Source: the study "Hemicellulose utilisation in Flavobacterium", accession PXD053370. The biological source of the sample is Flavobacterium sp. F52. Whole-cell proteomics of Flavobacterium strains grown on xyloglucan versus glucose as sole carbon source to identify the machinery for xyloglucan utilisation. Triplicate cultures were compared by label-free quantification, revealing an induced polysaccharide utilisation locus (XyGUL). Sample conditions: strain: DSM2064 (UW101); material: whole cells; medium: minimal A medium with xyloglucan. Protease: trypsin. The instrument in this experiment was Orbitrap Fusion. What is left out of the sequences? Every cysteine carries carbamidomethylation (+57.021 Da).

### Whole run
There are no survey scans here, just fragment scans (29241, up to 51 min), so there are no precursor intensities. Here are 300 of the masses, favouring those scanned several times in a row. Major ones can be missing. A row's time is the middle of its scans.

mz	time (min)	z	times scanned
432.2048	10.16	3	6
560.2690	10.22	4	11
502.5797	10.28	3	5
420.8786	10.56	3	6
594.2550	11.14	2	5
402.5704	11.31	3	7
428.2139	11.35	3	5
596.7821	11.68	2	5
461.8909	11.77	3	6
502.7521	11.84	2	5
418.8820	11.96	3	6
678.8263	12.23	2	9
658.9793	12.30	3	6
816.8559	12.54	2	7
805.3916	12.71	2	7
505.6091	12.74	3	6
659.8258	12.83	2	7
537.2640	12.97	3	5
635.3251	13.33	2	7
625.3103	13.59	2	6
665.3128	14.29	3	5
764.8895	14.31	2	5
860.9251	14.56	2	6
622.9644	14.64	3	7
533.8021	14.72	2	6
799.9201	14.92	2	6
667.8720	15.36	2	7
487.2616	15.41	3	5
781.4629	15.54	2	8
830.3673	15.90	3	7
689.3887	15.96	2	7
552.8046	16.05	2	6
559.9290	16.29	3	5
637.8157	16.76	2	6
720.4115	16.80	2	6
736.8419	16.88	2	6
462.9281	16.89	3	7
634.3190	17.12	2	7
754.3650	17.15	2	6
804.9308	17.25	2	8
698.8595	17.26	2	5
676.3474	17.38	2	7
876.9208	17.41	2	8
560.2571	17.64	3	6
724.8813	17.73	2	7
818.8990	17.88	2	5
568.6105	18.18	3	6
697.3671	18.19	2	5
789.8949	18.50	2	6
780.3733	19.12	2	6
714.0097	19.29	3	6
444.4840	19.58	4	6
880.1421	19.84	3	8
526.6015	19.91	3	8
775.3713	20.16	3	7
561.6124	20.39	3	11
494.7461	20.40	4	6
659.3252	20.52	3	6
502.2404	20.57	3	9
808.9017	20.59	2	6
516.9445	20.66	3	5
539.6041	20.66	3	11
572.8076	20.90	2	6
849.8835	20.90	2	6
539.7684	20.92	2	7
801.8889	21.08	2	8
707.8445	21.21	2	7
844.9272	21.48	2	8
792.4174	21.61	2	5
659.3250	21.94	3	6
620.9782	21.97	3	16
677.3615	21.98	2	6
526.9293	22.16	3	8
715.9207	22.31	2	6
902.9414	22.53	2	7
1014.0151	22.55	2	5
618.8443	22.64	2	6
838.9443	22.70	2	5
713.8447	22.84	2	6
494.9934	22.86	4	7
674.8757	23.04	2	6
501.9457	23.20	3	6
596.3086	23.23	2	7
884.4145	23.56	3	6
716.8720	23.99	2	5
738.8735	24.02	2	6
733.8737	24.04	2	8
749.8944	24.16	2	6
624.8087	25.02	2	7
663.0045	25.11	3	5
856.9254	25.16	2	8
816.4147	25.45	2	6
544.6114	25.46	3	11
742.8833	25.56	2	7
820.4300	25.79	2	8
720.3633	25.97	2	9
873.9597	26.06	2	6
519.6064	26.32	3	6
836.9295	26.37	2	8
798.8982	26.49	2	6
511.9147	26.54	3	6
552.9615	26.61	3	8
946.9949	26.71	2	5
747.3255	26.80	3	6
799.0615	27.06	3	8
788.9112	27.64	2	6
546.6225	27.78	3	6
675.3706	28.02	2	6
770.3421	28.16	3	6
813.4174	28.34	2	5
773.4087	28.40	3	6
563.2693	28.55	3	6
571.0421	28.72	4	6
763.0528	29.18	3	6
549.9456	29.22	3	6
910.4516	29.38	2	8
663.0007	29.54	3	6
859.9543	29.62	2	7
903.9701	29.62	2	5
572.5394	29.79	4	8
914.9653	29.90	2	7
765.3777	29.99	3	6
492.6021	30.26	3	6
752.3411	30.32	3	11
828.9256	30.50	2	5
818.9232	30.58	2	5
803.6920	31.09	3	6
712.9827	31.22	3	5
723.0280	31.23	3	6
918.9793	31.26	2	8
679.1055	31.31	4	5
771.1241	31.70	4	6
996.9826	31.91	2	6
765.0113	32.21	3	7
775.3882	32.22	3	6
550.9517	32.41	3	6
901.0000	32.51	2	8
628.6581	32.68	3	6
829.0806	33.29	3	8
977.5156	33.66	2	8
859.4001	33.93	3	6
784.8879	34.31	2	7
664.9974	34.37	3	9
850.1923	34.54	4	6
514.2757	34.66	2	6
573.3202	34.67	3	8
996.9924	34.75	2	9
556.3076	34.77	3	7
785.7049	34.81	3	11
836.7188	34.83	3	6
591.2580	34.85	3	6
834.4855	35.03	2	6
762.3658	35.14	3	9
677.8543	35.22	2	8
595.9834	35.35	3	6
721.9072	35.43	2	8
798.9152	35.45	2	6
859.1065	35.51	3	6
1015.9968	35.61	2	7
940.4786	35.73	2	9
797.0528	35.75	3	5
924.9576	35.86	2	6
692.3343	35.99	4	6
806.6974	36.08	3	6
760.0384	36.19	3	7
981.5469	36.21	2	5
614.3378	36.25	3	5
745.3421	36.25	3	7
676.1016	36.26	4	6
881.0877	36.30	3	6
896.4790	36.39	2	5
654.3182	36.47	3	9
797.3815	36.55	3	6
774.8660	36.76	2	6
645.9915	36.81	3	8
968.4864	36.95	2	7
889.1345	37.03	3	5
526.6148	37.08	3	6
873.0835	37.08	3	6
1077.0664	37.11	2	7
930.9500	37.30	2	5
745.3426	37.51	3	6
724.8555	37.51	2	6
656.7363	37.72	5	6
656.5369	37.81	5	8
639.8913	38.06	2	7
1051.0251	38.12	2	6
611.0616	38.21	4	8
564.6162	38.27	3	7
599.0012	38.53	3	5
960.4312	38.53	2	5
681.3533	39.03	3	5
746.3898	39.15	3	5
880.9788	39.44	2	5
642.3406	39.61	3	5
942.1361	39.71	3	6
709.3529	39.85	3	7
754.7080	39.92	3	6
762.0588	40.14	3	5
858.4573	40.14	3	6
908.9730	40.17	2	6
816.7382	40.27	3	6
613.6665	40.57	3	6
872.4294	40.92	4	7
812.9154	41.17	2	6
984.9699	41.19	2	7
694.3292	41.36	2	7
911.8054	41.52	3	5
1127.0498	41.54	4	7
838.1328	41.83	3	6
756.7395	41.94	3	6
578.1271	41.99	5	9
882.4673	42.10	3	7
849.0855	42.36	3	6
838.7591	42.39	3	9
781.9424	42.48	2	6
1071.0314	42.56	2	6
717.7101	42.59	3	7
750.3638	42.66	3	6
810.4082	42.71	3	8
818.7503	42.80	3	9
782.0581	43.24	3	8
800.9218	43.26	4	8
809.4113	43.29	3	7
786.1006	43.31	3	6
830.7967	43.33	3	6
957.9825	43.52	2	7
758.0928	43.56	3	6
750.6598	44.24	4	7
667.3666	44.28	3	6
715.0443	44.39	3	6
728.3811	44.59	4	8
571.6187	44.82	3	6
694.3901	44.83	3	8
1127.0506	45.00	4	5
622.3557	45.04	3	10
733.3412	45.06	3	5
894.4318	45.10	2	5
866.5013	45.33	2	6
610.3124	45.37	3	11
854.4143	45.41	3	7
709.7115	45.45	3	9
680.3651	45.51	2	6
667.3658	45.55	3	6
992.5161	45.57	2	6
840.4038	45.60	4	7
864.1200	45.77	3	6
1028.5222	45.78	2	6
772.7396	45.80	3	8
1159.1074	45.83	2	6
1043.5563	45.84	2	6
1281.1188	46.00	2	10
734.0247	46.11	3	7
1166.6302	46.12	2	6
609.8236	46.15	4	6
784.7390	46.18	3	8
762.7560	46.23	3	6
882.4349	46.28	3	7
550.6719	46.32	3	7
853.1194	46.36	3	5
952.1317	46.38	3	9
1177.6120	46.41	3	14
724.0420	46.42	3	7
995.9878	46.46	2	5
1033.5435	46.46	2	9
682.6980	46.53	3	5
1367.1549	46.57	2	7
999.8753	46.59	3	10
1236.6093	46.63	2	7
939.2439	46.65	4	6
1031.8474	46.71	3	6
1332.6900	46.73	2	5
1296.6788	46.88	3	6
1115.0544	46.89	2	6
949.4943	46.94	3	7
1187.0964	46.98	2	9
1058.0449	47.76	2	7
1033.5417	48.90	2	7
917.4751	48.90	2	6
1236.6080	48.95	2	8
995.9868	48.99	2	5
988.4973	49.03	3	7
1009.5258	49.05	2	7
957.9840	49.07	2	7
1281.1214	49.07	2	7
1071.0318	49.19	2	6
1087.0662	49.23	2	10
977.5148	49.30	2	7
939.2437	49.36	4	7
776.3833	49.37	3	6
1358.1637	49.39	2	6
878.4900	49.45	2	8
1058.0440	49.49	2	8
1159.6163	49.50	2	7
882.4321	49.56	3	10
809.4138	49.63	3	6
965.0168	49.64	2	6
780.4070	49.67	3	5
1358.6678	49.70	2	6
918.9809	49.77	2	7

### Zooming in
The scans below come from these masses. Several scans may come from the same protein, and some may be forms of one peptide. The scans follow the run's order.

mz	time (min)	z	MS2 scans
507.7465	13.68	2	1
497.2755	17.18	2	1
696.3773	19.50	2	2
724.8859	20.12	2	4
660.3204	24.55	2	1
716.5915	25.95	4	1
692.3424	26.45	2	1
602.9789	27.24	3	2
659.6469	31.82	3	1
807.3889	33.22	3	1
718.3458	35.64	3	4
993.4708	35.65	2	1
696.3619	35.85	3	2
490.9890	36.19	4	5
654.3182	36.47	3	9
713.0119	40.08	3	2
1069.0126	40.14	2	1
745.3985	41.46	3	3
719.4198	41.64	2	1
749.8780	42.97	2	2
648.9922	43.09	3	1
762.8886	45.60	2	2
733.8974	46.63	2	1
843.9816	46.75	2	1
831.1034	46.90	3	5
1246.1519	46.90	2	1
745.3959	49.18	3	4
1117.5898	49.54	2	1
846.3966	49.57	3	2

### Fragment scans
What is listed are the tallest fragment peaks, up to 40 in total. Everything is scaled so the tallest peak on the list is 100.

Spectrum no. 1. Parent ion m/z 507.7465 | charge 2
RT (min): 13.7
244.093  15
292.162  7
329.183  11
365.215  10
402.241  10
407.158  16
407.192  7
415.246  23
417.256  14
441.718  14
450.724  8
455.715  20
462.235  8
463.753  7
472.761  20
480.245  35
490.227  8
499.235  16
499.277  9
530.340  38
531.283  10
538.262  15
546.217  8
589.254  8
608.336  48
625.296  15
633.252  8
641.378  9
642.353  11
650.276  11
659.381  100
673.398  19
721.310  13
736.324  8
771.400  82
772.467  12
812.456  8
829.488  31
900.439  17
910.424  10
Interpretation: NEYKDAFK
Confidence: 0.99
Not ruled out: none
Source protein: Dihydrolipoyllysine-residue succinyltransferase component of 2-oxoglutarate dehydrogenase complex (sucB, A0AAC9CZ59, Flavobacterium anhuiense)
Ion assignments: 244.093 -> b2; 292.162 -> int(YK); 365.215 -> y3; 407.158 -> b3; 407.192 -> int(YKD); 441.718 -> y7-H2O(2+); 450.724 -> y7(2+); 462.235 -> y4-H2O; 480.245 -> y4; 499.235 -> prec-NH3(2+); 608.336 -> y5; 633.252 -> b5-NH3; 650.276 -> b5; 721.310 -> b6; 771.400 -> y6; 900.439 -> y7

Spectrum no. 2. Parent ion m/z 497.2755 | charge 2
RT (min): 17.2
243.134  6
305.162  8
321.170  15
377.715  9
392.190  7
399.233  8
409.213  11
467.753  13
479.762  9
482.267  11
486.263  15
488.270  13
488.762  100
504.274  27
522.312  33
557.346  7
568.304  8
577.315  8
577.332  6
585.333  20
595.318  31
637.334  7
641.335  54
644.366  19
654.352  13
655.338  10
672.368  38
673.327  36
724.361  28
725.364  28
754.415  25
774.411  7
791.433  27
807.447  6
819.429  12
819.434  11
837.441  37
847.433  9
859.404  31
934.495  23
Interpretation: RLESVSFR
Confidence: 0.99
Not ruled out: none
Ion assignments: 243.134 -> int(LE); 305.162 -> y2-NH3; 392.190 -> y3-NH3; 399.233 -> b3; 409.213 -> y3; 486.263 -> b4; 488.270 -> prec-H2O(2+); 488.762 -> prec-NH3(2+); 568.304 -> b5-NH3; 577.315 -> y5-H2O; 585.333 -> b5; 595.318 -> y5; 644.366 -> a6; 654.352 -> b6-H2O; 655.338 -> b6-NH3; 672.368 -> b6; 724.361 -> y6; 791.433 -> a7; 819.434 -> b7; 837.441 -> y7

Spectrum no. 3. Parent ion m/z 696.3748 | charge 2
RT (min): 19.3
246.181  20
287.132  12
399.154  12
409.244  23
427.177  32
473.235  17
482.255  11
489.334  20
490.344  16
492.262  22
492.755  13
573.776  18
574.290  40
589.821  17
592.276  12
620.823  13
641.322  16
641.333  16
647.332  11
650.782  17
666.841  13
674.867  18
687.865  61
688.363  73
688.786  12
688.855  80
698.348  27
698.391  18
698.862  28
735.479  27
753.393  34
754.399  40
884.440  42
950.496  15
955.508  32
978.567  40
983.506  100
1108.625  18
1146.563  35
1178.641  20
Interpretation: RPQVGASGMVYVK
Confidence: 0.90
Not ruled out: none
Source protein: Aspartate--tRNA ligase (aspS, A0AAC9D0I2, Flavobacterium anhuiense)
Ion assignments: 246.181 -> y2; 409.244 -> y3; 492.262 -> b10(2+); 687.865 -> prec-NH3(2+); 688.363 -> prec-NH3(2+) 13C; 753.393 -> b8; 884.440 -> b9; 955.508 -> a10; 983.506 -> b10; 1146.563 -> b11

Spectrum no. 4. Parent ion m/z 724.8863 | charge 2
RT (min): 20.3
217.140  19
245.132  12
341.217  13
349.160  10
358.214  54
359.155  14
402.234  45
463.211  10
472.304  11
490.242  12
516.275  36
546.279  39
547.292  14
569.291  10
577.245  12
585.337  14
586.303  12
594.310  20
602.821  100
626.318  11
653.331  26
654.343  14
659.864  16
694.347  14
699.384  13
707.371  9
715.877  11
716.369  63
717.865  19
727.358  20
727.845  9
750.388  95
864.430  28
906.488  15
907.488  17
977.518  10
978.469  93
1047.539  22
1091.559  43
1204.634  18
Interpretation: MIIINNPHNPTGK
Confidence: 0.80
Not ruled out: LMIINNPHNPTGK (confidence 0.20)
The fragments do not clearly separate these candidates.
Ion assignments under the best match: 217.140 -> a2; 245.132 -> b2; 341.217 -> int(IIN); 349.160 -> int(NPH); 358.214 -> b3; 402.234 -> y4; 516.275 -> y5; 546.279 -> y10(2+); 585.337 -> b5; 594.310 -> y11-NH3(2+); 602.821 -> y11(2+); 653.331 -> y6; 699.384 -> b6; 715.877 -> prec-H2O(2+); 716.369 -> prec-NH3(2+); 750.388 -> y7; 864.430 -> y8; 978.469 -> y9; 1047.539 -> b9; 1091.559 -> y10; 1204.634 -> y11

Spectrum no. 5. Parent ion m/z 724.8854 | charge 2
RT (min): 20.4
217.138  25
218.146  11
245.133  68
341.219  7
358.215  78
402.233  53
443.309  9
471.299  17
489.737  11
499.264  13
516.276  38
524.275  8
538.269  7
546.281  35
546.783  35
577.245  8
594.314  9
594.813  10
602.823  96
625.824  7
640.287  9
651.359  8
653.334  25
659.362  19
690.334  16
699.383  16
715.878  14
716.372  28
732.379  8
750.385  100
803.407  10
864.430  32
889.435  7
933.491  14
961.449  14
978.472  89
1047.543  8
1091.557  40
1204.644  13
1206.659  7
Interpretation: MIIINNPHNPTGK
Confidence: 0.98
Not ruled out: none
Ion assignments: 217.138 -> a2; 245.133 -> b2; 341.219 -> int(IIN); 358.215 -> b3; 402.233 -> y4; 471.299 -> b4; 489.737 -> y9(2+); 516.276 -> y5; 524.275 -> b9(2+); 546.281 -> y10(2+); 546.783 -> y10(2+) 13C; 594.314 -> y11-NH3(2+); 594.813 -> y11-NH3(2+) 13C; 602.823 -> y11(2+); 653.334 -> y6; 659.362 -> y12(2+); 699.383 -> b6; 715.878 -> prec-H2O(2+); 716.372 -> prec-NH3(2+); 732.379 -> y7-H2O; 750.385 -> y7; 864.430 -> y8; 933.491 -> b8; 961.449 -> y9-NH3; 978.472 -> y9; 1047.543 -> b9; 1091.557 -> y10; 1204.644 -> y11

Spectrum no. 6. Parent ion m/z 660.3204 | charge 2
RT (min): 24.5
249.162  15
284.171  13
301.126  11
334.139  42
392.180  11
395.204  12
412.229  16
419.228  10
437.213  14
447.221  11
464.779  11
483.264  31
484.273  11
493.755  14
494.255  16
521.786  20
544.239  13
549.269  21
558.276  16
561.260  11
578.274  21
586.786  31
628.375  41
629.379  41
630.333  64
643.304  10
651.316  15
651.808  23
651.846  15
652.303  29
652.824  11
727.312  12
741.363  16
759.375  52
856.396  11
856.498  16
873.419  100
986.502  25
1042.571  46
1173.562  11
Interpretation: FGELNEFAQHK
Confidence: 0.99
Not ruled out: none
Source protein: Aspartate--tRNA ligase (aspS, A0AAC9D0I2, Flavobacterium anhuiense)
Ion assignments: 284.171 -> y2; 334.139 -> b3; 395.204 -> y3-NH3; 412.229 -> y3; 419.228 -> a4; 437.213 -> y7(2+); 447.221 -> b4; 483.264 -> y4; 493.755 -> y8(2+); 494.255 -> y8(2+) 13C; 544.239 -> b5-NH3; 549.269 -> y9-H2O(2+); 558.276 -> y9(2+); 561.260 -> b5; 586.786 -> y10(2+); 630.333 -> y5; 651.316 -> prec-H2O(2+); 651.808 -> prec-NH3(2+); 652.303 -> prec-NH3(2+) 13C; 741.363 -> y6-H2O; 759.375 -> y6; 856.396 -> y7-NH3; 873.419 -> y7; 986.502 -> y8

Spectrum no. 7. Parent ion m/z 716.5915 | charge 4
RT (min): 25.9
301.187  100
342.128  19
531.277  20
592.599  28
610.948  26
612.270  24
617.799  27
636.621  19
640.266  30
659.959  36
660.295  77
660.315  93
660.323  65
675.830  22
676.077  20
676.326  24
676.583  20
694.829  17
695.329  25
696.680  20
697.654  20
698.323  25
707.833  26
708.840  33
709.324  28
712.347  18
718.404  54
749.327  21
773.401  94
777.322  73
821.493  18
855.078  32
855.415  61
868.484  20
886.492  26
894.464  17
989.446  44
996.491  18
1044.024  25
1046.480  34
Interpretation: YHAMHHPFTSPKPEDMALLETEPGK
Confidence: 0.90
Not ruled out: none
Source protein: Aspartate--tRNA ligase (aspS, A0AAC9D0I2, Flavobacterium anhuiense)
Ion assignments: 301.187 -> y3; 342.128 -> int(PED); 531.277 -> y5; 592.599 -> b15(3+); 612.270 -> a5; 640.266 -> b5; 659.959 -> b17(3+); 660.295 -> b17(3+) 13C; 660.323 -> y6; 675.830 -> y24(4+); 676.077 -> y24(4+) 13C; 676.326 -> y24(4+) 13C2; 697.654 -> b18(3+); 708.840 -> b12-H2O(2+); 709.324 -> b12-NH3(2+); 712.347 -> prec-NH3(4+); 749.327 -> a6; 773.401 -> y7; 777.322 -> b6; 855.078 -> b22(3+); 855.415 -> b22(3+) 13C; 868.484 -> y8-H2O; 886.492 -> y8; 989.446 -> b17(2+); 1044.024 -> y19(2+)

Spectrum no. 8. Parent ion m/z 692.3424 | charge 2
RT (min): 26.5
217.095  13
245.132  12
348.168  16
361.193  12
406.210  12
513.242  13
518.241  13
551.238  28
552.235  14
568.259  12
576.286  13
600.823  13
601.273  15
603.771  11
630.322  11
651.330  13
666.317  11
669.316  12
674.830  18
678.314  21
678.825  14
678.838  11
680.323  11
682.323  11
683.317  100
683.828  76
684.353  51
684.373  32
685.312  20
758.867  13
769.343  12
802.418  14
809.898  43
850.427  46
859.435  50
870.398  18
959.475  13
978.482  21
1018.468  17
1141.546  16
Interpretation: KNYQSIVNMMR
Confidence: 0.90
Not ruled out: none
Ion assignments: 406.210 -> b3; 551.238 -> y4; 683.828 -> prec-NH3(2+); 850.427 -> y7; 978.482 -> y8; 1141.546 -> y9

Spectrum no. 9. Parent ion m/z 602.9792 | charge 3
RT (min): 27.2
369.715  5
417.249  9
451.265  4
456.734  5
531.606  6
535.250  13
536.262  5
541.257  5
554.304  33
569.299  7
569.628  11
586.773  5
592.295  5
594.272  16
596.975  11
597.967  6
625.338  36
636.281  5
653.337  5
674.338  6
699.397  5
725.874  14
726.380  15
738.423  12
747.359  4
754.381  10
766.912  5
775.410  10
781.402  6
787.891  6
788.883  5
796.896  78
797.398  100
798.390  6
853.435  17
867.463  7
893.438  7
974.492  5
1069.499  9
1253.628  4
Interpretation: TLGNRPDWELAHIER
Confidence: 0.99
Not ruled out: none
Ion assignments: 369.715 -> y6(2+); 417.249 -> y3; 535.250 -> b9(2+); 554.304 -> y4; 596.975 -> prec-H2O(3+); 625.338 -> y5; 738.423 -> y6; 754.381 -> b7; 787.891 -> y13-H2O(2+); 796.896 -> y13(2+); 797.398 -> y13(2+) 13C; 853.435 -> y14(2+); 867.463 -> y7; 1069.499 -> b9; 1253.628 -> b11

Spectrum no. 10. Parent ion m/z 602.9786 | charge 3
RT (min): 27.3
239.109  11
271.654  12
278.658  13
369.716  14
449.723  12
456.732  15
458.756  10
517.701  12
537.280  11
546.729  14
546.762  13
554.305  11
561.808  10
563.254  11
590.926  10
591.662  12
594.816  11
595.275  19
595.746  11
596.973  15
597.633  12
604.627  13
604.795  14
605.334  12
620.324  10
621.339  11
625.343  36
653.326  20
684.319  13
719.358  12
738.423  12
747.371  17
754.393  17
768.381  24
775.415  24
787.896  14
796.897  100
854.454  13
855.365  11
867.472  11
Same precursor as scan 9 and at about the same time. Recurring here: that scan's b7, y4, y5, y6, y6(2+), y7 and y13(2+).
Interpretation: TLGNRPDWELAHIER
Confidence: 0.99
Not ruled out: none
Ion assignments: 271.654 -> b5(2+); 369.716 -> y6(2+); 537.280 -> y4-NH3; 554.305 -> y4; 596.973 -> prec-H2O(3+); 621.339 -> b6-H2O; 625.343 -> y5; 738.423 -> y6; 754.393 -> b7; 768.381 -> y12(2+); 787.896 -> y13-H2O(2+); 796.897 -> y13(2+); 867.472 -> y7

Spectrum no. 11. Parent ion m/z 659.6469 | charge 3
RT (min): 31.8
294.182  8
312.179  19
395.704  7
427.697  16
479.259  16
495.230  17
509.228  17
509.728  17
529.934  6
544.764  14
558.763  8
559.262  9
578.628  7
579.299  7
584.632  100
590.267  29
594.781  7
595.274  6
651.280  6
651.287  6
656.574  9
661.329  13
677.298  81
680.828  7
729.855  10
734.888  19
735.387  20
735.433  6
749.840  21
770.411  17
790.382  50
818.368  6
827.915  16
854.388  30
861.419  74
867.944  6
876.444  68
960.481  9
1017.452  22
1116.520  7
Interpretation: VEIHPM(+15.99)MYVALSYDHR
Confidence: 0.55
Not ruled out: VEIHPMM(+15.99)YVALSYDHR (confidence 0.40)
The fragments leave the site open.
Source protein: Dihydrolipoyllysine-residue succinyltransferase component of 2-oxoglutarate dehydrogenase complex (sucB, A0AAC9CZ59, Flavobacterium anhuiense)
Ion assignments under the best match: 312.179 -> y2; 427.697 -> b7(2+); 479.259 -> b4; 509.228 -> b8(2+); 509.728 -> b8(2+) 13C; 558.763 -> b9(2+); 559.262 -> b9(2+) 13C; 590.267 -> y4; 677.298 -> y5; 749.840 -> y12(2+); 790.382 -> y6; 818.368 -> y13(2+); 854.388 -> b7; 861.419 -> y7; 960.481 -> y8; 1017.452 -> b8; 1116.520 -> b9

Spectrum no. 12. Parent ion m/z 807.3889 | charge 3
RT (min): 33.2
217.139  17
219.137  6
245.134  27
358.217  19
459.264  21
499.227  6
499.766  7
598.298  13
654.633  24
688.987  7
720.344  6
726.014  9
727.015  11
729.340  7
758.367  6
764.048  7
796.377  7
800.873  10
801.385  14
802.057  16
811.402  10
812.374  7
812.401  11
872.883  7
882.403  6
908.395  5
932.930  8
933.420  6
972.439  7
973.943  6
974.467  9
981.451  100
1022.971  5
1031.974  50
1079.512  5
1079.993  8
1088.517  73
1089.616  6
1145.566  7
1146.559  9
Interpretation: MILTPTYHVMQMYNVHQDAK
Confidence: 0.90
Not ruled out: none
Ion assignments: 217.139 -> a2; 245.134 -> b2; 358.217 -> b3; 459.264 -> b4; 499.227 -> int(PTYH); 598.298 -> y5; 726.014 -> y18(3+); 729.340 -> int(PTYHVM); 796.377 -> b13-H2O(2+); 800.873 -> y13(2+); 801.385 -> prec-H2O(3+); 811.402 -> y7; 882.403 -> y14(2+); 932.930 -> y15(2+); 972.439 -> y16-H2O(2+); 974.467 -> y8; 981.451 -> y16(2+); 1022.971 -> y17-H2O(2+); 1031.974 -> y17(2+); 1079.512 -> y18-H2O(2+); 1079.993 -> y18-NH3(2+); 1088.517 -> y18(2+)

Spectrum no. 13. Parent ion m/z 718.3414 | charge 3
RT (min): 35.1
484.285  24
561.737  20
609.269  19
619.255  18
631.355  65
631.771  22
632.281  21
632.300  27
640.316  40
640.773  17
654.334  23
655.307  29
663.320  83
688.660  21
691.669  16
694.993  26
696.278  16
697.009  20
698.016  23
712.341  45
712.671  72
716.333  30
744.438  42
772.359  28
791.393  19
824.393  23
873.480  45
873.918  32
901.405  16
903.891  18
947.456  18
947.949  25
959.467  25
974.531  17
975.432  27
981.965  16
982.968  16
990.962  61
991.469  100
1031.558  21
Interpretation: ATSFTHAMQM(+15.99)GTEIFHSLK
Confidence: 0.95
Not ruled out: ATSFTHAM(+15.99)QMGTEIFHSLK (confidence 0.05)
The fragments leave the site open.
Ion assignments under the best match: 484.285 -> y4; 561.737 -> b10(2+); 631.355 -> y5; 631.771 -> b12-H2O(2+); 640.773 -> b12(2+); 697.009 -> prec-CH4SO(3+); 712.341 -> prec-H2O(3+); 712.671 -> prec-NH3(3+); 716.333 -> b7; 744.438 -> y6; 873.480 -> y7; 873.918 -> y15(2+); 903.891 -> b16(2+); 947.456 -> y16(2+); 947.949 -> y16(2+) 13C; 974.531 -> y8; 975.432 -> b9; 981.965 -> y17-H2O(2+); 990.962 -> y17(2+); 991.469 -> y17(2+) 13C; 1031.558 -> y9

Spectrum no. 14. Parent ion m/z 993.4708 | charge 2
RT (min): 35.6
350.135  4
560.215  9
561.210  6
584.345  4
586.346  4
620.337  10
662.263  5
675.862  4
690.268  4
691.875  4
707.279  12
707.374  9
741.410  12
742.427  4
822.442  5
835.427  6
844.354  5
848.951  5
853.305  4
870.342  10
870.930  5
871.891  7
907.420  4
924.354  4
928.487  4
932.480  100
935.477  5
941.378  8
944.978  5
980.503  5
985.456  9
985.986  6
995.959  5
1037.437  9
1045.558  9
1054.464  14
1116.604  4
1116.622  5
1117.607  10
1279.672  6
Interpretation: MNEGQFYALPQSPQTFK
Confidence: 0.99
Not ruled out: none
Source protein: Aspartate--tRNA ligase (aspS, A0AAC9D0I2, Flavobacterium anhuiense)
Ion assignments: 560.215 -> b5; 620.337 -> y5; 707.279 -> b6; 707.374 -> y6; 835.427 -> y7; 853.305 -> b7-NH3; 870.342 -> b7; 870.930 -> y15(2+); 924.354 -> b8-NH3; 932.480 -> y8; 941.378 -> b8; 1037.437 -> b9-NH3; 1045.558 -> y9; 1054.464 -> b9; 1116.604 -> y10; 1279.672 -> y11

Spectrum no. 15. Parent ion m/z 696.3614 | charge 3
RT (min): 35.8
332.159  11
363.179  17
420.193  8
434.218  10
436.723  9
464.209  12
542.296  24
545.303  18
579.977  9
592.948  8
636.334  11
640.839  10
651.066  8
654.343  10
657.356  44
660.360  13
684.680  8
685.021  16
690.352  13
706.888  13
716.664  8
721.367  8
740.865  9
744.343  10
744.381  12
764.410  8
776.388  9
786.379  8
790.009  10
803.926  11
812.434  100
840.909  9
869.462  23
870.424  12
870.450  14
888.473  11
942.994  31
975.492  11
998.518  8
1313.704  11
Interpretation: TTFNPNVPQISLDIDREK
Confidence: 0.90
Not ruled out: none
Ion assignments: 332.159 -> b3-H2O; 464.209 -> b4; 579.977 -> y15(3+); 654.343 -> int(PQISLD); 657.356 -> y11(2+); 660.360 -> y5; 690.352 -> prec-H2O(3+); 706.888 -> y12(2+); 803.926 -> y14-NH3(2+); 812.434 -> y14(2+); 869.462 -> y15(2+); 888.473 -> y7; 942.994 -> y16(2+); 975.492 -> y8; 1313.704 -> y11

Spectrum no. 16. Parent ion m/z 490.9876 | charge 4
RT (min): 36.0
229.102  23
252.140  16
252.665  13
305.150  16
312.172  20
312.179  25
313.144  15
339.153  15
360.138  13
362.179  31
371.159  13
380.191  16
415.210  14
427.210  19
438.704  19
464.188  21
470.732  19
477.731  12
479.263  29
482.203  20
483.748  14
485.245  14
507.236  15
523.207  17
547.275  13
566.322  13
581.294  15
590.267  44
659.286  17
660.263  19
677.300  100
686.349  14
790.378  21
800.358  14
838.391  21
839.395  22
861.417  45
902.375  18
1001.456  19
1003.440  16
Interpretation: VEIHPMMYVALSYDHR
Confidence: 0.99
Not ruled out: none
Source protein: Dihydrolipoyllysine-residue succinyltransferase component of 2-oxoglutarate dehydrogenase complex (sucB, A0AAC9CZ59, Flavobacterium anhuiense)
Ion assignments: 229.102 -> int(PM); 312.179 -> y2; 339.153 -> y5(2+); 360.138 -> int(PMM); 362.179 -> int(EIH-H2O); 380.191 -> int(EIH); 427.210 -> y3; 479.263 -> b4; 523.207 -> int(PMMY); 590.267 -> y4; 659.286 -> y5-H2O; 660.263 -> y5-NH3; 677.300 -> y5; 686.349 -> b12(2+); 790.378 -> y6; 838.391 -> b7; 839.395 -> b7 13C; 861.417 -> y7; 1001.456 -> b8

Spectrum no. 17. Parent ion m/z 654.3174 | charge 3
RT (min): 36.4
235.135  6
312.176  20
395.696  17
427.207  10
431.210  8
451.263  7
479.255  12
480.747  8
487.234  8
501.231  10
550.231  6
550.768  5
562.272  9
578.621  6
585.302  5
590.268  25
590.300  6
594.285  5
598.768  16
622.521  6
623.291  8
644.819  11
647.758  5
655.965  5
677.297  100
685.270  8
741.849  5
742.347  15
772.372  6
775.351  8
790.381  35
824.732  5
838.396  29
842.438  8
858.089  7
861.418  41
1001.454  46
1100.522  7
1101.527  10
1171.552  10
Same neutral mass as scan 16, at another charge and at about the same time. Recurring here: scan 16's b7, b8, y2, y3, y4, y5, y6 and y7.
Interpretation: VEIHPMMYVALSYDHR
Confidence: 0.99
Not ruled out: none
Source protein: Dihydrolipoyllysine-residue succinyltransferase component of 2-oxoglutarate dehydrogenase complex (sucB, A0AAC9CZ59, Flavobacterium anhuiense)
Ion assignments: 312.176 -> y2; 395.696 -> y6(2+); 427.207 -> y3; 431.210 -> y7(2+); 451.263 -> a4; 479.255 -> b4; 480.747 -> y8(2+); 501.231 -> b8(2+); 550.768 -> b9(2+); 562.272 -> y9(2+); 590.268 -> y4; 677.297 -> y5; 741.849 -> y12(2+); 772.372 -> y6-H2O; 790.381 -> y6; 838.396 -> b7; 861.418 -> y7; 1001.454 -> b8; 1100.522 -> b9; 1171.552 -> b10

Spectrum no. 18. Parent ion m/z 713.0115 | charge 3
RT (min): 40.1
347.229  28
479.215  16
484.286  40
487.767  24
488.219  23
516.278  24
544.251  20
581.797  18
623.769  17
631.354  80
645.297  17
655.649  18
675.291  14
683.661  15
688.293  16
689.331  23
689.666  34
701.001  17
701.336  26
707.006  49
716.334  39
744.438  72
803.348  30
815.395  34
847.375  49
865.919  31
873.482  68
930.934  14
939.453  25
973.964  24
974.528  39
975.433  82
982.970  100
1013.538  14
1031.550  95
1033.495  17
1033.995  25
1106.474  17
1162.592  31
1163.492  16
Against scan 13, the neutral mass is about 15.99 Da lighter. The peaks in common include that scan's b7, b9, y4, y5, y6, y7, y8 and y9. Moved by the same mass, divided by the ion's charge: that scan's y15(2+) to 865.919, y16(2+) to 939.453, y17(2+) to 982.970.
Interpretation: ATSFTHAMQMGTEIFHSLK
Confidence: 0.99
Not ruled out: none
Ion assignments: 347.229 -> y3; 479.215 -> b9-H2O(2+); 484.286 -> y4; 487.767 -> y8(2+); 488.219 -> b9(2+); 516.278 -> y9(2+); 581.797 -> y10(2+); 623.769 -> b12-H2O(2+); 631.354 -> y5; 645.297 -> b6; 655.649 -> y17(3+); 688.293 -> b13-H2O(2+); 689.331 -> y18(3+); 689.666 -> y18(3+) 13C; 707.006 -> prec-H2O(3+); 716.334 -> b7; 744.438 -> y6; 815.395 -> y14(2+); 847.375 -> b8; 865.919 -> y15(2+); 873.482 -> y7; 930.934 -> y16-NH3(2+); 939.453 -> y16(2+); 973.964 -> y17-H2O(2+); 974.528 -> y8; 975.433 -> b9; 982.970 -> y17(2+); 1013.538 -> y9-H2O; 1031.550 -> y9; 1033.495 -> y18(2+); 1033.995 -> y18(2+) 13C; 1106.474 -> b10; 1162.592 -> y10; 1163.492 -> b11

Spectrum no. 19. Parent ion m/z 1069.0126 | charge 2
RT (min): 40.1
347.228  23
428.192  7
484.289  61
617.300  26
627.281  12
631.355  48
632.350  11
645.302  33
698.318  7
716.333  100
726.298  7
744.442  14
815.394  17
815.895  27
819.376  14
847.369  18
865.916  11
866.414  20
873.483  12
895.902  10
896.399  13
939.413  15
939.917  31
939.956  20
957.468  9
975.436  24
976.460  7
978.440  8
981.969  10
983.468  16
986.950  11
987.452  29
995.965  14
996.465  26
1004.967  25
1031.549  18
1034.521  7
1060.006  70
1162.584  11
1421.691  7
The same neutral mass as scan 18, at another charge and at about the same time. Shared peaks include that scan's y4, y5, y6, y7, y9, y10, y14(2+) and y15(2+).
Interpretation: ATSFTHAMQMGTEIFHSLK
Confidence: 0.99
Not ruled out: none
Ion assignments: 347.228 -> y3; 484.289 -> y4; 617.300 -> a6; 627.281 -> b6-H2O; 631.355 -> y5; 645.302 -> b6; 698.318 -> b7-H2O; 716.333 -> b7; 744.442 -> y6; 815.394 -> y14(2+); 815.895 -> y14(2+) 13C; 819.376 -> a8; 847.369 -> b8; 865.916 -> y15(2+); 866.414 -> y15(2+) 13C; 873.483 -> y7; 895.902 -> b16(2+); 896.399 -> b16(2+) 13C; 939.413 -> b17(2+); 939.917 -> b17(2+) 13C; 975.436 -> b9; 986.950 -> b18-H2O(2+); 987.452 -> b18-NH3(2+); 995.965 -> b18(2+); 996.465 -> b18(2+) 13C; 1031.549 -> y9; 1060.006 -> prec-H2O(2+); 1162.584 -> y10; 1421.691 -> y12

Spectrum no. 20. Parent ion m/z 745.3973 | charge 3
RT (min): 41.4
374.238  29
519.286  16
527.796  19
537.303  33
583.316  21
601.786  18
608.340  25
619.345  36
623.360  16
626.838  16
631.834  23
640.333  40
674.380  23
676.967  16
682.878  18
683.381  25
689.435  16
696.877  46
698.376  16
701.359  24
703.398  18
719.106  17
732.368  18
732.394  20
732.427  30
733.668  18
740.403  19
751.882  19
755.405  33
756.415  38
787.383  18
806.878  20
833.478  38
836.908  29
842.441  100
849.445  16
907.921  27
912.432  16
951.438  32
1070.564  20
Interpretation: LYKDVLTFGQNLSFAYINK
Confidence: 0.99
Not ruled out: none
Ion assignments: 374.238 -> y3; 519.286 -> b9(2+); 537.303 -> y4; 583.316 -> b10(2+); 608.340 -> y5; 619.345 -> b5; 640.333 -> b11(2+); 696.877 -> b12(2+); 701.359 -> y12(2+); 732.427 -> b6; 740.403 -> b13(2+); 751.882 -> y13(2+); 755.405 -> y6; 833.478 -> b7; 842.441 -> y7; 849.445 -> b15(2+)

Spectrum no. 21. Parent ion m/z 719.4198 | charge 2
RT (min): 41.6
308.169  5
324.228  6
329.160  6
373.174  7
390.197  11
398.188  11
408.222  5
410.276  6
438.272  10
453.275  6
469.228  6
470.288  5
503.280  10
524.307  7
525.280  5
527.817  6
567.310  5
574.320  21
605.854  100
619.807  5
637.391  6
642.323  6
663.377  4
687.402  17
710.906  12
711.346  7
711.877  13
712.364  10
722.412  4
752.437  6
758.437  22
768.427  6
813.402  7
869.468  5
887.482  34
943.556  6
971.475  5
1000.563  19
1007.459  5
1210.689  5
Interpretation: LNPLIEAIAINEK
Confidence: 0.99
Not ruled out: none
Ion assignments: 324.228 -> int(PLI); 373.174 -> y3-NH3; 390.197 -> y3; 410.276 -> a4; 438.272 -> b4; 503.280 -> y4; 524.307 -> int(PLIEA); 574.320 -> y5; 605.854 -> y11(2+); 637.391 -> int(PLIEAI); 663.377 -> b6-NH3; 687.402 -> y6; 710.906 -> prec-NH3(2+); 758.437 -> y7; 869.468 -> y8-H2O; 887.482 -> y8; 1000.563 -> y9; 1210.689 -> y11

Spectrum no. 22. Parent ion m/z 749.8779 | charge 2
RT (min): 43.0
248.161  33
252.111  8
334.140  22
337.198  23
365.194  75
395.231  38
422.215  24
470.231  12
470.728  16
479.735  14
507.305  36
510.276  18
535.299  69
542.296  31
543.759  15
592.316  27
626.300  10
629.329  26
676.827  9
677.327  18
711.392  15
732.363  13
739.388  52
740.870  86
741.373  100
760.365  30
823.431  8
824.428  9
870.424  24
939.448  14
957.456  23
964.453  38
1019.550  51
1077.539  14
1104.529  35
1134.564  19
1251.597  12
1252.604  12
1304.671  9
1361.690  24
Interpretation: HGGLGLGFMSFFTK
Confidence: 0.99
Not ruled out: none
Source protein: Dihydrolipoyllysine-residue succinyltransferase component of 2-oxoglutarate dehydrogenase complex (sucB, A0AAC9CZ59, Flavobacterium anhuiense)
Ion assignments: 248.161 -> y2; 252.111 -> b3; 337.198 -> a4; 365.194 -> b4; 395.231 -> y3; 422.215 -> b5; 470.231 -> b10-H2O(2+); 507.305 -> a6; 535.299 -> b6; 542.296 -> y4; 543.759 -> b11-H2O(2+); 592.316 -> b7; 626.300 -> b12(2+); 629.329 -> y5; 676.827 -> b13(2+); 711.392 -> a8; 739.388 -> b8; 740.870 -> prec-H2O(2+); 741.373 -> prec-NH3(2+); 760.365 -> y6; 870.424 -> b9; 939.448 -> b10-H2O; 957.456 -> b10; 964.453 -> y8; 1077.539 -> y9; 1104.529 -> b11; 1134.564 -> y10; 1251.597 -> b12; 1252.604 -> b12 13C; 1304.671 -> y12; 1361.690 -> y13

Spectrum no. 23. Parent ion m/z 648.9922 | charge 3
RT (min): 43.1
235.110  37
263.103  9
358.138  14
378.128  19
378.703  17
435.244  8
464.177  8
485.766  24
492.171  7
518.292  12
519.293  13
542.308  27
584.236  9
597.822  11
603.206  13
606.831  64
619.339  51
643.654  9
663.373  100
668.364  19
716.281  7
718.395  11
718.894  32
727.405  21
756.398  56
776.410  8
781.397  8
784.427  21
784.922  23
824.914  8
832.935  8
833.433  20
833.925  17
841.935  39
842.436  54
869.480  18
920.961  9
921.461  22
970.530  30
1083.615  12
Interpretation: DFDNQLEITIHTLETR
Confidence: 0.99
Not ruled out: none
Ion assignments: 235.110 -> a2; 263.103 -> b2; 358.138 -> int(DNQ); 378.128 -> b3; 378.703 -> y6(2+); 435.244 -> y7(2+); 464.177 -> a4; 485.766 -> y8(2+); 492.171 -> b4; 518.292 -> y4; 542.308 -> y9(2+); 597.822 -> y10-H2O(2+); 603.206 -> b5-NH3; 606.831 -> y10(2+); 619.339 -> y5; 663.373 -> y11(2+); 716.281 -> b6-NH3; 718.395 -> y12-H2O(2+); 718.894 -> y12-NH3(2+); 727.405 -> y12(2+); 756.398 -> y6; 784.427 -> y13(2+); 784.922 -> y13(2+) 13C; 832.935 -> y14-H2O(2+); 833.433 -> y14-NH3(2+); 841.935 -> y14(2+); 842.436 -> y14(2+) 13C; 869.480 -> y7; 970.530 -> y8; 1083.615 -> y9

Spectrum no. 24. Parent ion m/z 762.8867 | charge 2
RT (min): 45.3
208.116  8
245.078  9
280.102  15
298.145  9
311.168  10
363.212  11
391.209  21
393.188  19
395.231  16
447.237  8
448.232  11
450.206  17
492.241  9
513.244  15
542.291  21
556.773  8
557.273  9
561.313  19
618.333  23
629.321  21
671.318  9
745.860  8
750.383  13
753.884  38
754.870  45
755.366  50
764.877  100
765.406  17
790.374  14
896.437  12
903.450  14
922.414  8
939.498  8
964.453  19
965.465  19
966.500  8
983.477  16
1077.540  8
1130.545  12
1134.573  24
Relative to scan 22, this peptide measures about 26.02 Da heavier. Shared peaks include scan 22's y3, y4, y5, y8, y9 and y10. Shifted by that mass: scan 22's b4 to 391.209, b5 to 448.232, b6 to 561.313, b7 to 618.333, b8 to 765.406.
Interpretation: (+26.02)-HGGLGLGFMSFFTK
Confidence: 0.55
Not ruled out: other (confidence 0.45)
Source protein: Dihydrolipoyllysine-residue succinyltransferase component of 2-oxoglutarate dehydrogenase complex (sucB, A0AAC9CZ59, Flavobacterium anhuiense), if the peptide is right
Ion assignments: 363.212 -> a4; 391.209 -> b4; 395.231 -> y3; 448.232 -> b5; 492.241 -> b10(2+); 542.291 -> y4; 556.773 -> b11-H2O(2+); 557.273 -> b11-H2O(2+) 13C; 561.313 -> b6; 618.333 -> b7; 629.321 -> y5; 753.884 -> prec-H2O(2+); 765.406 -> b8; 896.437 -> b9; 964.453 -> y8; 965.465 -> b10-H2O; 983.477 -> b10; 1077.540 -> y9; 1130.545 -> b11; 1134.573 -> y10

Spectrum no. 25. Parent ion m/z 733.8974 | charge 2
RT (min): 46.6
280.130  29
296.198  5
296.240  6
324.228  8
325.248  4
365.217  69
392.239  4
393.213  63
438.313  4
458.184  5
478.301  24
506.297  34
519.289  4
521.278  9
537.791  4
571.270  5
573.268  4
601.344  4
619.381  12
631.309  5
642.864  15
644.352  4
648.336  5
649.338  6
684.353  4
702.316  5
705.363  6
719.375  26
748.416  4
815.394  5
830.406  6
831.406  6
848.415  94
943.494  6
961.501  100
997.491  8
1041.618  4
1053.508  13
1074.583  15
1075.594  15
Interpretation: (-17.03)-QAPIIIEAQEMLK
Confidence: 0.99
Not ruled out: none
Ion assignments: 280.130 -> b3; 324.228 -> int(PII); 365.217 -> a4; 393.213 -> b4; 458.184 -> int(EAQE); 478.301 -> a5; 506.297 -> b5; 537.791 -> y9(2+); 619.381 -> b6; 631.309 -> y5-NH3; 642.864 -> y11(2+); 648.336 -> y5; 719.375 -> y6; 748.416 -> b7; 830.406 -> y7-H2O; 831.406 -> y7-H2O 13C; 848.415 -> y7; 943.494 -> y8-H2O; 961.501 -> y8; 1074.583 -> y9; 1075.594 -> y9 13C

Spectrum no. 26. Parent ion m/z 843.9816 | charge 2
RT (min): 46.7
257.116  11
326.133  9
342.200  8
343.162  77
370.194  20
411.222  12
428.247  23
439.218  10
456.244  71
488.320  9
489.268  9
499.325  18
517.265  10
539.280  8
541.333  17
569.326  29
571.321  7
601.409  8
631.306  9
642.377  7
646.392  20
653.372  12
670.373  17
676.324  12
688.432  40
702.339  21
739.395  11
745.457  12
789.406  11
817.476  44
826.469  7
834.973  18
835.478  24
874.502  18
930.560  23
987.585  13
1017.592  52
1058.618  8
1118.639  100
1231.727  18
Interpretation: LNDLLTSLESLSLLR
Confidence: 0.99
Not ruled out: none
Ion assignments: 326.133 -> b3-NH3; 342.200 -> int(DLL); 343.162 -> b3; 428.247 -> a4; 439.218 -> b4-NH3; 456.244 -> b4; 488.320 -> y4; 541.333 -> a5; 569.326 -> b5; 601.409 -> y5; 642.377 -> a6; 670.373 -> b6; 688.432 -> y6; 739.395 -> b7-H2O; 817.476 -> y7; 834.973 -> prec-H2O(2+); 835.478 -> prec-NH3(2+); 930.560 -> y8; 1017.592 -> y9; 1118.639 -> y10; 1231.727 -> y11

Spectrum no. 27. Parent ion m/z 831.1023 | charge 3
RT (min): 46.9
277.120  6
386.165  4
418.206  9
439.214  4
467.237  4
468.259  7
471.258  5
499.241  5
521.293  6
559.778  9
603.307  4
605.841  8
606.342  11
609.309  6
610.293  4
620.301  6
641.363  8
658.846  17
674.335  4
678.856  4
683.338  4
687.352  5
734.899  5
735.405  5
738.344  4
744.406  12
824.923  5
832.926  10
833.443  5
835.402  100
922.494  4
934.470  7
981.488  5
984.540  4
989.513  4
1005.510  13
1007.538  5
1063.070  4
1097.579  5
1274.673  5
Interpretation: EFPVFNAAELVVGIAVPGAGNYTR
Confidence: 0.90
Not ruled out: none
Source protein: Aspartate--tRNA ligase (aspS, A0AAC9D0I2, Flavobacterium anhuiense)
Ion assignments: 277.120 -> b2; 386.165 -> int(NAAE); 418.206 -> y8(2+); 610.293 -> y5; 620.301 -> b5; 678.856 -> y14-NH3(2+); 735.405 -> y15-NH3(2+); 738.344 -> y7; 835.402 -> y8; 934.470 -> y9; 1005.510 -> y10; 1274.673 -> y13

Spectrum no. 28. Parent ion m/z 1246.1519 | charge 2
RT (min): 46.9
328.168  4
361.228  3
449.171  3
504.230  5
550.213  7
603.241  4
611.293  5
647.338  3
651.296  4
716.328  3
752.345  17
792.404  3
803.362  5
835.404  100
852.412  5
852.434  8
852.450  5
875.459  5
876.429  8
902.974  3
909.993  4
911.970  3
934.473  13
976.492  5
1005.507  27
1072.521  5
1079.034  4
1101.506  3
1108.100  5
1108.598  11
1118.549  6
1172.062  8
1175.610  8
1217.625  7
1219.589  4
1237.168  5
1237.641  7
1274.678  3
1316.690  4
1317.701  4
Same neutral mass as scan 27, in a different charge state and at about the same time. Shared peaks include scan 27's y8, y9, y10 and y13.
Interpretation: EFPVFNAAELVVGIAVPGAGNYTR
Confidence: 0.90
Not ruled out: none
Source protein: Aspartate--tRNA ligase (aspS, A0AAC9D0I2, Flavobacterium anhuiense)
Ion assignments: 716.328 -> b6-H2O; 835.404 -> y8; 876.429 -> b8; 934.473 -> y9; 1005.507 -> y10; 1101.506 -> b10-NH3; 1108.100 -> y22(2+); 1108.598 -> y22(2+) 13C; 1118.549 -> b10; 1175.610 -> y12; 1217.625 -> b11; 1237.168 -> prec-H2O(2+); 1237.641 -> prec-NH3(2+); 1274.678 -> y13; 1316.690 -> b12; 1317.701 -> b12 13C

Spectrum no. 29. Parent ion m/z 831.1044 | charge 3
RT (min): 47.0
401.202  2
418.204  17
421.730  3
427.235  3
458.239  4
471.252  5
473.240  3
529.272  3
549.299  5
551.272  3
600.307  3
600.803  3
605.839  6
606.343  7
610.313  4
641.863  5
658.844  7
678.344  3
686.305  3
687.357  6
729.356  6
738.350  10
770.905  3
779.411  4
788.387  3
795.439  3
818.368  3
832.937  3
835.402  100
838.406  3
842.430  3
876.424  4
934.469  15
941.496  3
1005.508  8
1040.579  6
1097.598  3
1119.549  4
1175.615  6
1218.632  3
The same neutral mass as scan 28, in a different charge state and at about the same time. The peaks in common include that scan's b8, y8, y9, y10 and y12.
Interpretation: EFPVFNAAELVVGIAVPGAGNYTR
Confidence: 0.90
Not ruled out: none
Source protein: Aspartate--tRNA ligase (aspS, A0AAC9D0I2, Flavobacterium anhuiense)
Ion assignments: 418.204 -> y8(2+); 458.239 -> int(PVFN); 473.240 -> b4; 529.272 -> int(PVFNA); 600.307 -> int(PVFNAA); 738.350 -> y7; 818.368 -> y8-NH3; 835.402 -> y8; 876.424 -> b8; 934.469 -> y9; 1005.508 -> y10; 1175.615 -> y12

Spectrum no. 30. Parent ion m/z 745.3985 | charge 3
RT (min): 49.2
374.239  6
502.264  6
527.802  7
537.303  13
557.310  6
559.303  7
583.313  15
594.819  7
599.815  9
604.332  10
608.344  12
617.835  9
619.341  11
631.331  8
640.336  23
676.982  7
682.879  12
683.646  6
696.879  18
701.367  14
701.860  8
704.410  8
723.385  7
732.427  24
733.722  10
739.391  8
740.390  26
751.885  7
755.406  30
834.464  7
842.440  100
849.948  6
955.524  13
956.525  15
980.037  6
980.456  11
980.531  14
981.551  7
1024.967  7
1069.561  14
The same precursor as scan 20, but 8 min later. Shared peaks include scan 20's b13(2+), y3, y4, y5, y6, y7, y12(2+) and y13(2+).
Interpretation: LYKDVLTFGQNLSFAYINK
Confidence: 0.99
Not ruled out: none
Ion assignments: 374.239 -> y3; 502.264 -> b4-H2O; 537.303 -> y4; 583.313 -> b10(2+); 608.344 -> y5; 619.341 -> b5; 631.331 -> b11-H2O(2+); 640.336 -> b11(2+); 696.879 -> b12(2+); 701.367 -> y12(2+); 732.427 -> b6; 739.391 -> prec-H2O(3+); 740.390 -> b13(2+); 751.885 -> y13(2+); 755.406 -> y6; 842.440 -> y7; 955.524 -> y8; 956.525 -> y8 13C; 1069.561 -> y9

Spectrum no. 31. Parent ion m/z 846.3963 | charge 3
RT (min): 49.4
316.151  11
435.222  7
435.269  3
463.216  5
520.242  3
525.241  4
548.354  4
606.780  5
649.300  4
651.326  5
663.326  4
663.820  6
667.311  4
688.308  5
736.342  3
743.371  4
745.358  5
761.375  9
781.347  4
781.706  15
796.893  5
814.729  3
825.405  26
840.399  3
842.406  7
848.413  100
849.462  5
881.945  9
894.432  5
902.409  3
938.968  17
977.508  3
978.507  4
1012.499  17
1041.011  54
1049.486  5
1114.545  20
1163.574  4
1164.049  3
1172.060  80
Interpretation: GHLGDFQFFYYGQENGEIIFR
Confidence: 0.90
Not ruled out: none
Ion assignments: 435.269 -> y3; 525.241 -> b9(2+); 548.354 -> y4; 606.780 -> b10(2+); 663.326 -> y11(2+); 688.308 -> b11(2+); 736.342 -> y12-NH3(2+); 781.706 -> y19(3+); 840.399 -> prec-H2O(3+); 902.409 -> b8; 977.508 -> y8; 1049.486 -> b9; 1172.060 -> y19(2+)

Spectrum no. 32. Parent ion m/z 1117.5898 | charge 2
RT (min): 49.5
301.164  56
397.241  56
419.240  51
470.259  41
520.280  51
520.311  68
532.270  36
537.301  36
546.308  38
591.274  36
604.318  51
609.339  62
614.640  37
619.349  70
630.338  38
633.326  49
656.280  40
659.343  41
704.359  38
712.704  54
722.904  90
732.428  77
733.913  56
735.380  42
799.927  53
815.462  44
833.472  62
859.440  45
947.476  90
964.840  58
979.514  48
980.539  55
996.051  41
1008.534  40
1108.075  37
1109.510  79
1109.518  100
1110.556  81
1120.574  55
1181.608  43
Same neutral mass as scan 20, in a different charge state, but 8 min later. Recurring here: scan 20's b5, b6, b7 and y4.
Interpretation: LYKDVLTFGQNLSFAYINK
Confidence: 0.90
Not ruled out: none
Ion assignments: 520.280 -> b4; 537.301 -> y4; 619.349 -> b5; 732.428 -> b6; 799.927 -> y14-NH3(2+); 815.462 -> b7-H2O; 833.472 -> b7; 979.514 -> y17(2+); 980.539 -> b8

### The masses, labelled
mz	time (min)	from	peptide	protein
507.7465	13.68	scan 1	NEYKDAFK	sucB
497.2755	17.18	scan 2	RLESVSFR	-
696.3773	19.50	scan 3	RPQVGASGMVYVK	aspS
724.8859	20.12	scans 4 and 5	MIIINNPHNPTGK	-
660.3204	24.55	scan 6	FGELNEFAQHK	aspS
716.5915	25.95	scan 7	YHAMHHPFTSPKPEDMALLETEPGK	aspS
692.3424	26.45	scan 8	KNYQSIVNMMR	-
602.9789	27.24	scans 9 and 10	TLGNRPDWELAHIER	-
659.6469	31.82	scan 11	VEIHPM(+15.99)MYVALSYDHR (site uncertain)	sucB
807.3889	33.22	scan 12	MILTPTYHVMQMYNVHQDAK	-
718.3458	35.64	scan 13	ATSFTHAMQM(+15.99)GTEIFHSLK (site uncertain)	-
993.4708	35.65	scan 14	MNEGQFYALPQSPQTFK	aspS
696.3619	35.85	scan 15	TTFNPNVPQISLDIDREK	-
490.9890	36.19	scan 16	VEIHPMMYVALSYDHR	sucB
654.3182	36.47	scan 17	VEIHPMMYVALSYDHR	sucB
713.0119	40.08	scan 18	ATSFTHAMQMGTEIFHSLK	-
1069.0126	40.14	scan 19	ATSFTHAMQMGTEIFHSLK	-
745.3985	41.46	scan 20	LYKDVLTFGQNLSFAYINK	-
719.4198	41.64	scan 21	LNPLIEAIAINEK	-
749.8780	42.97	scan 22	HGGLGLGFMSFFTK	sucB
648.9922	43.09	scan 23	DFDNQLEITIHTLETR	-
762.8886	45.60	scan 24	(+26.02)-HGGLGLGFMSFFTK (uncertain)	sucB, if the peptide is right
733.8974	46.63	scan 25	(-17.03)-QAPIIIEAQEMLK	-
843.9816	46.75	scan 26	LNDLLTSLESLSLLR	-
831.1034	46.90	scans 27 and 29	EFPVFNAAELVVGIAVPGAGNYTR	aspS
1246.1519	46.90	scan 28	EFPVFNAAELVVGIAVPGAGNYTR	aspS
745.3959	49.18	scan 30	LYKDVLTFGQNLSFAYINK	-
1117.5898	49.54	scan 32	LYKDVLTFGQNLSFAYINK	-
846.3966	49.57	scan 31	GHLGDFQFFYYGQENGEIIFR	-

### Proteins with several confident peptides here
- Scans 1, 11, 16, 17 and 22: 3 peptides of Dihydrolipoyllysine-residue succinyltransferase component of 2-oxoglutarate dehydrogenase complex (sucB, A0AAC9CZ59, Flavobacterium anhuiense). These scans cover residues 233-240, 243-256 and 378-393 of its 429 residues. Scan 24 may belong here too.
- Scans 3, 6, 7, 14, 27, 28 and 29: 5 peptides of Aspartate--tRNA ligase (aspS, A0AAC9D0I2, Flavobacterium anhuiense). These scans cover residues 185-201, 295-329, 341-353 and 441-465 of its 583 residues.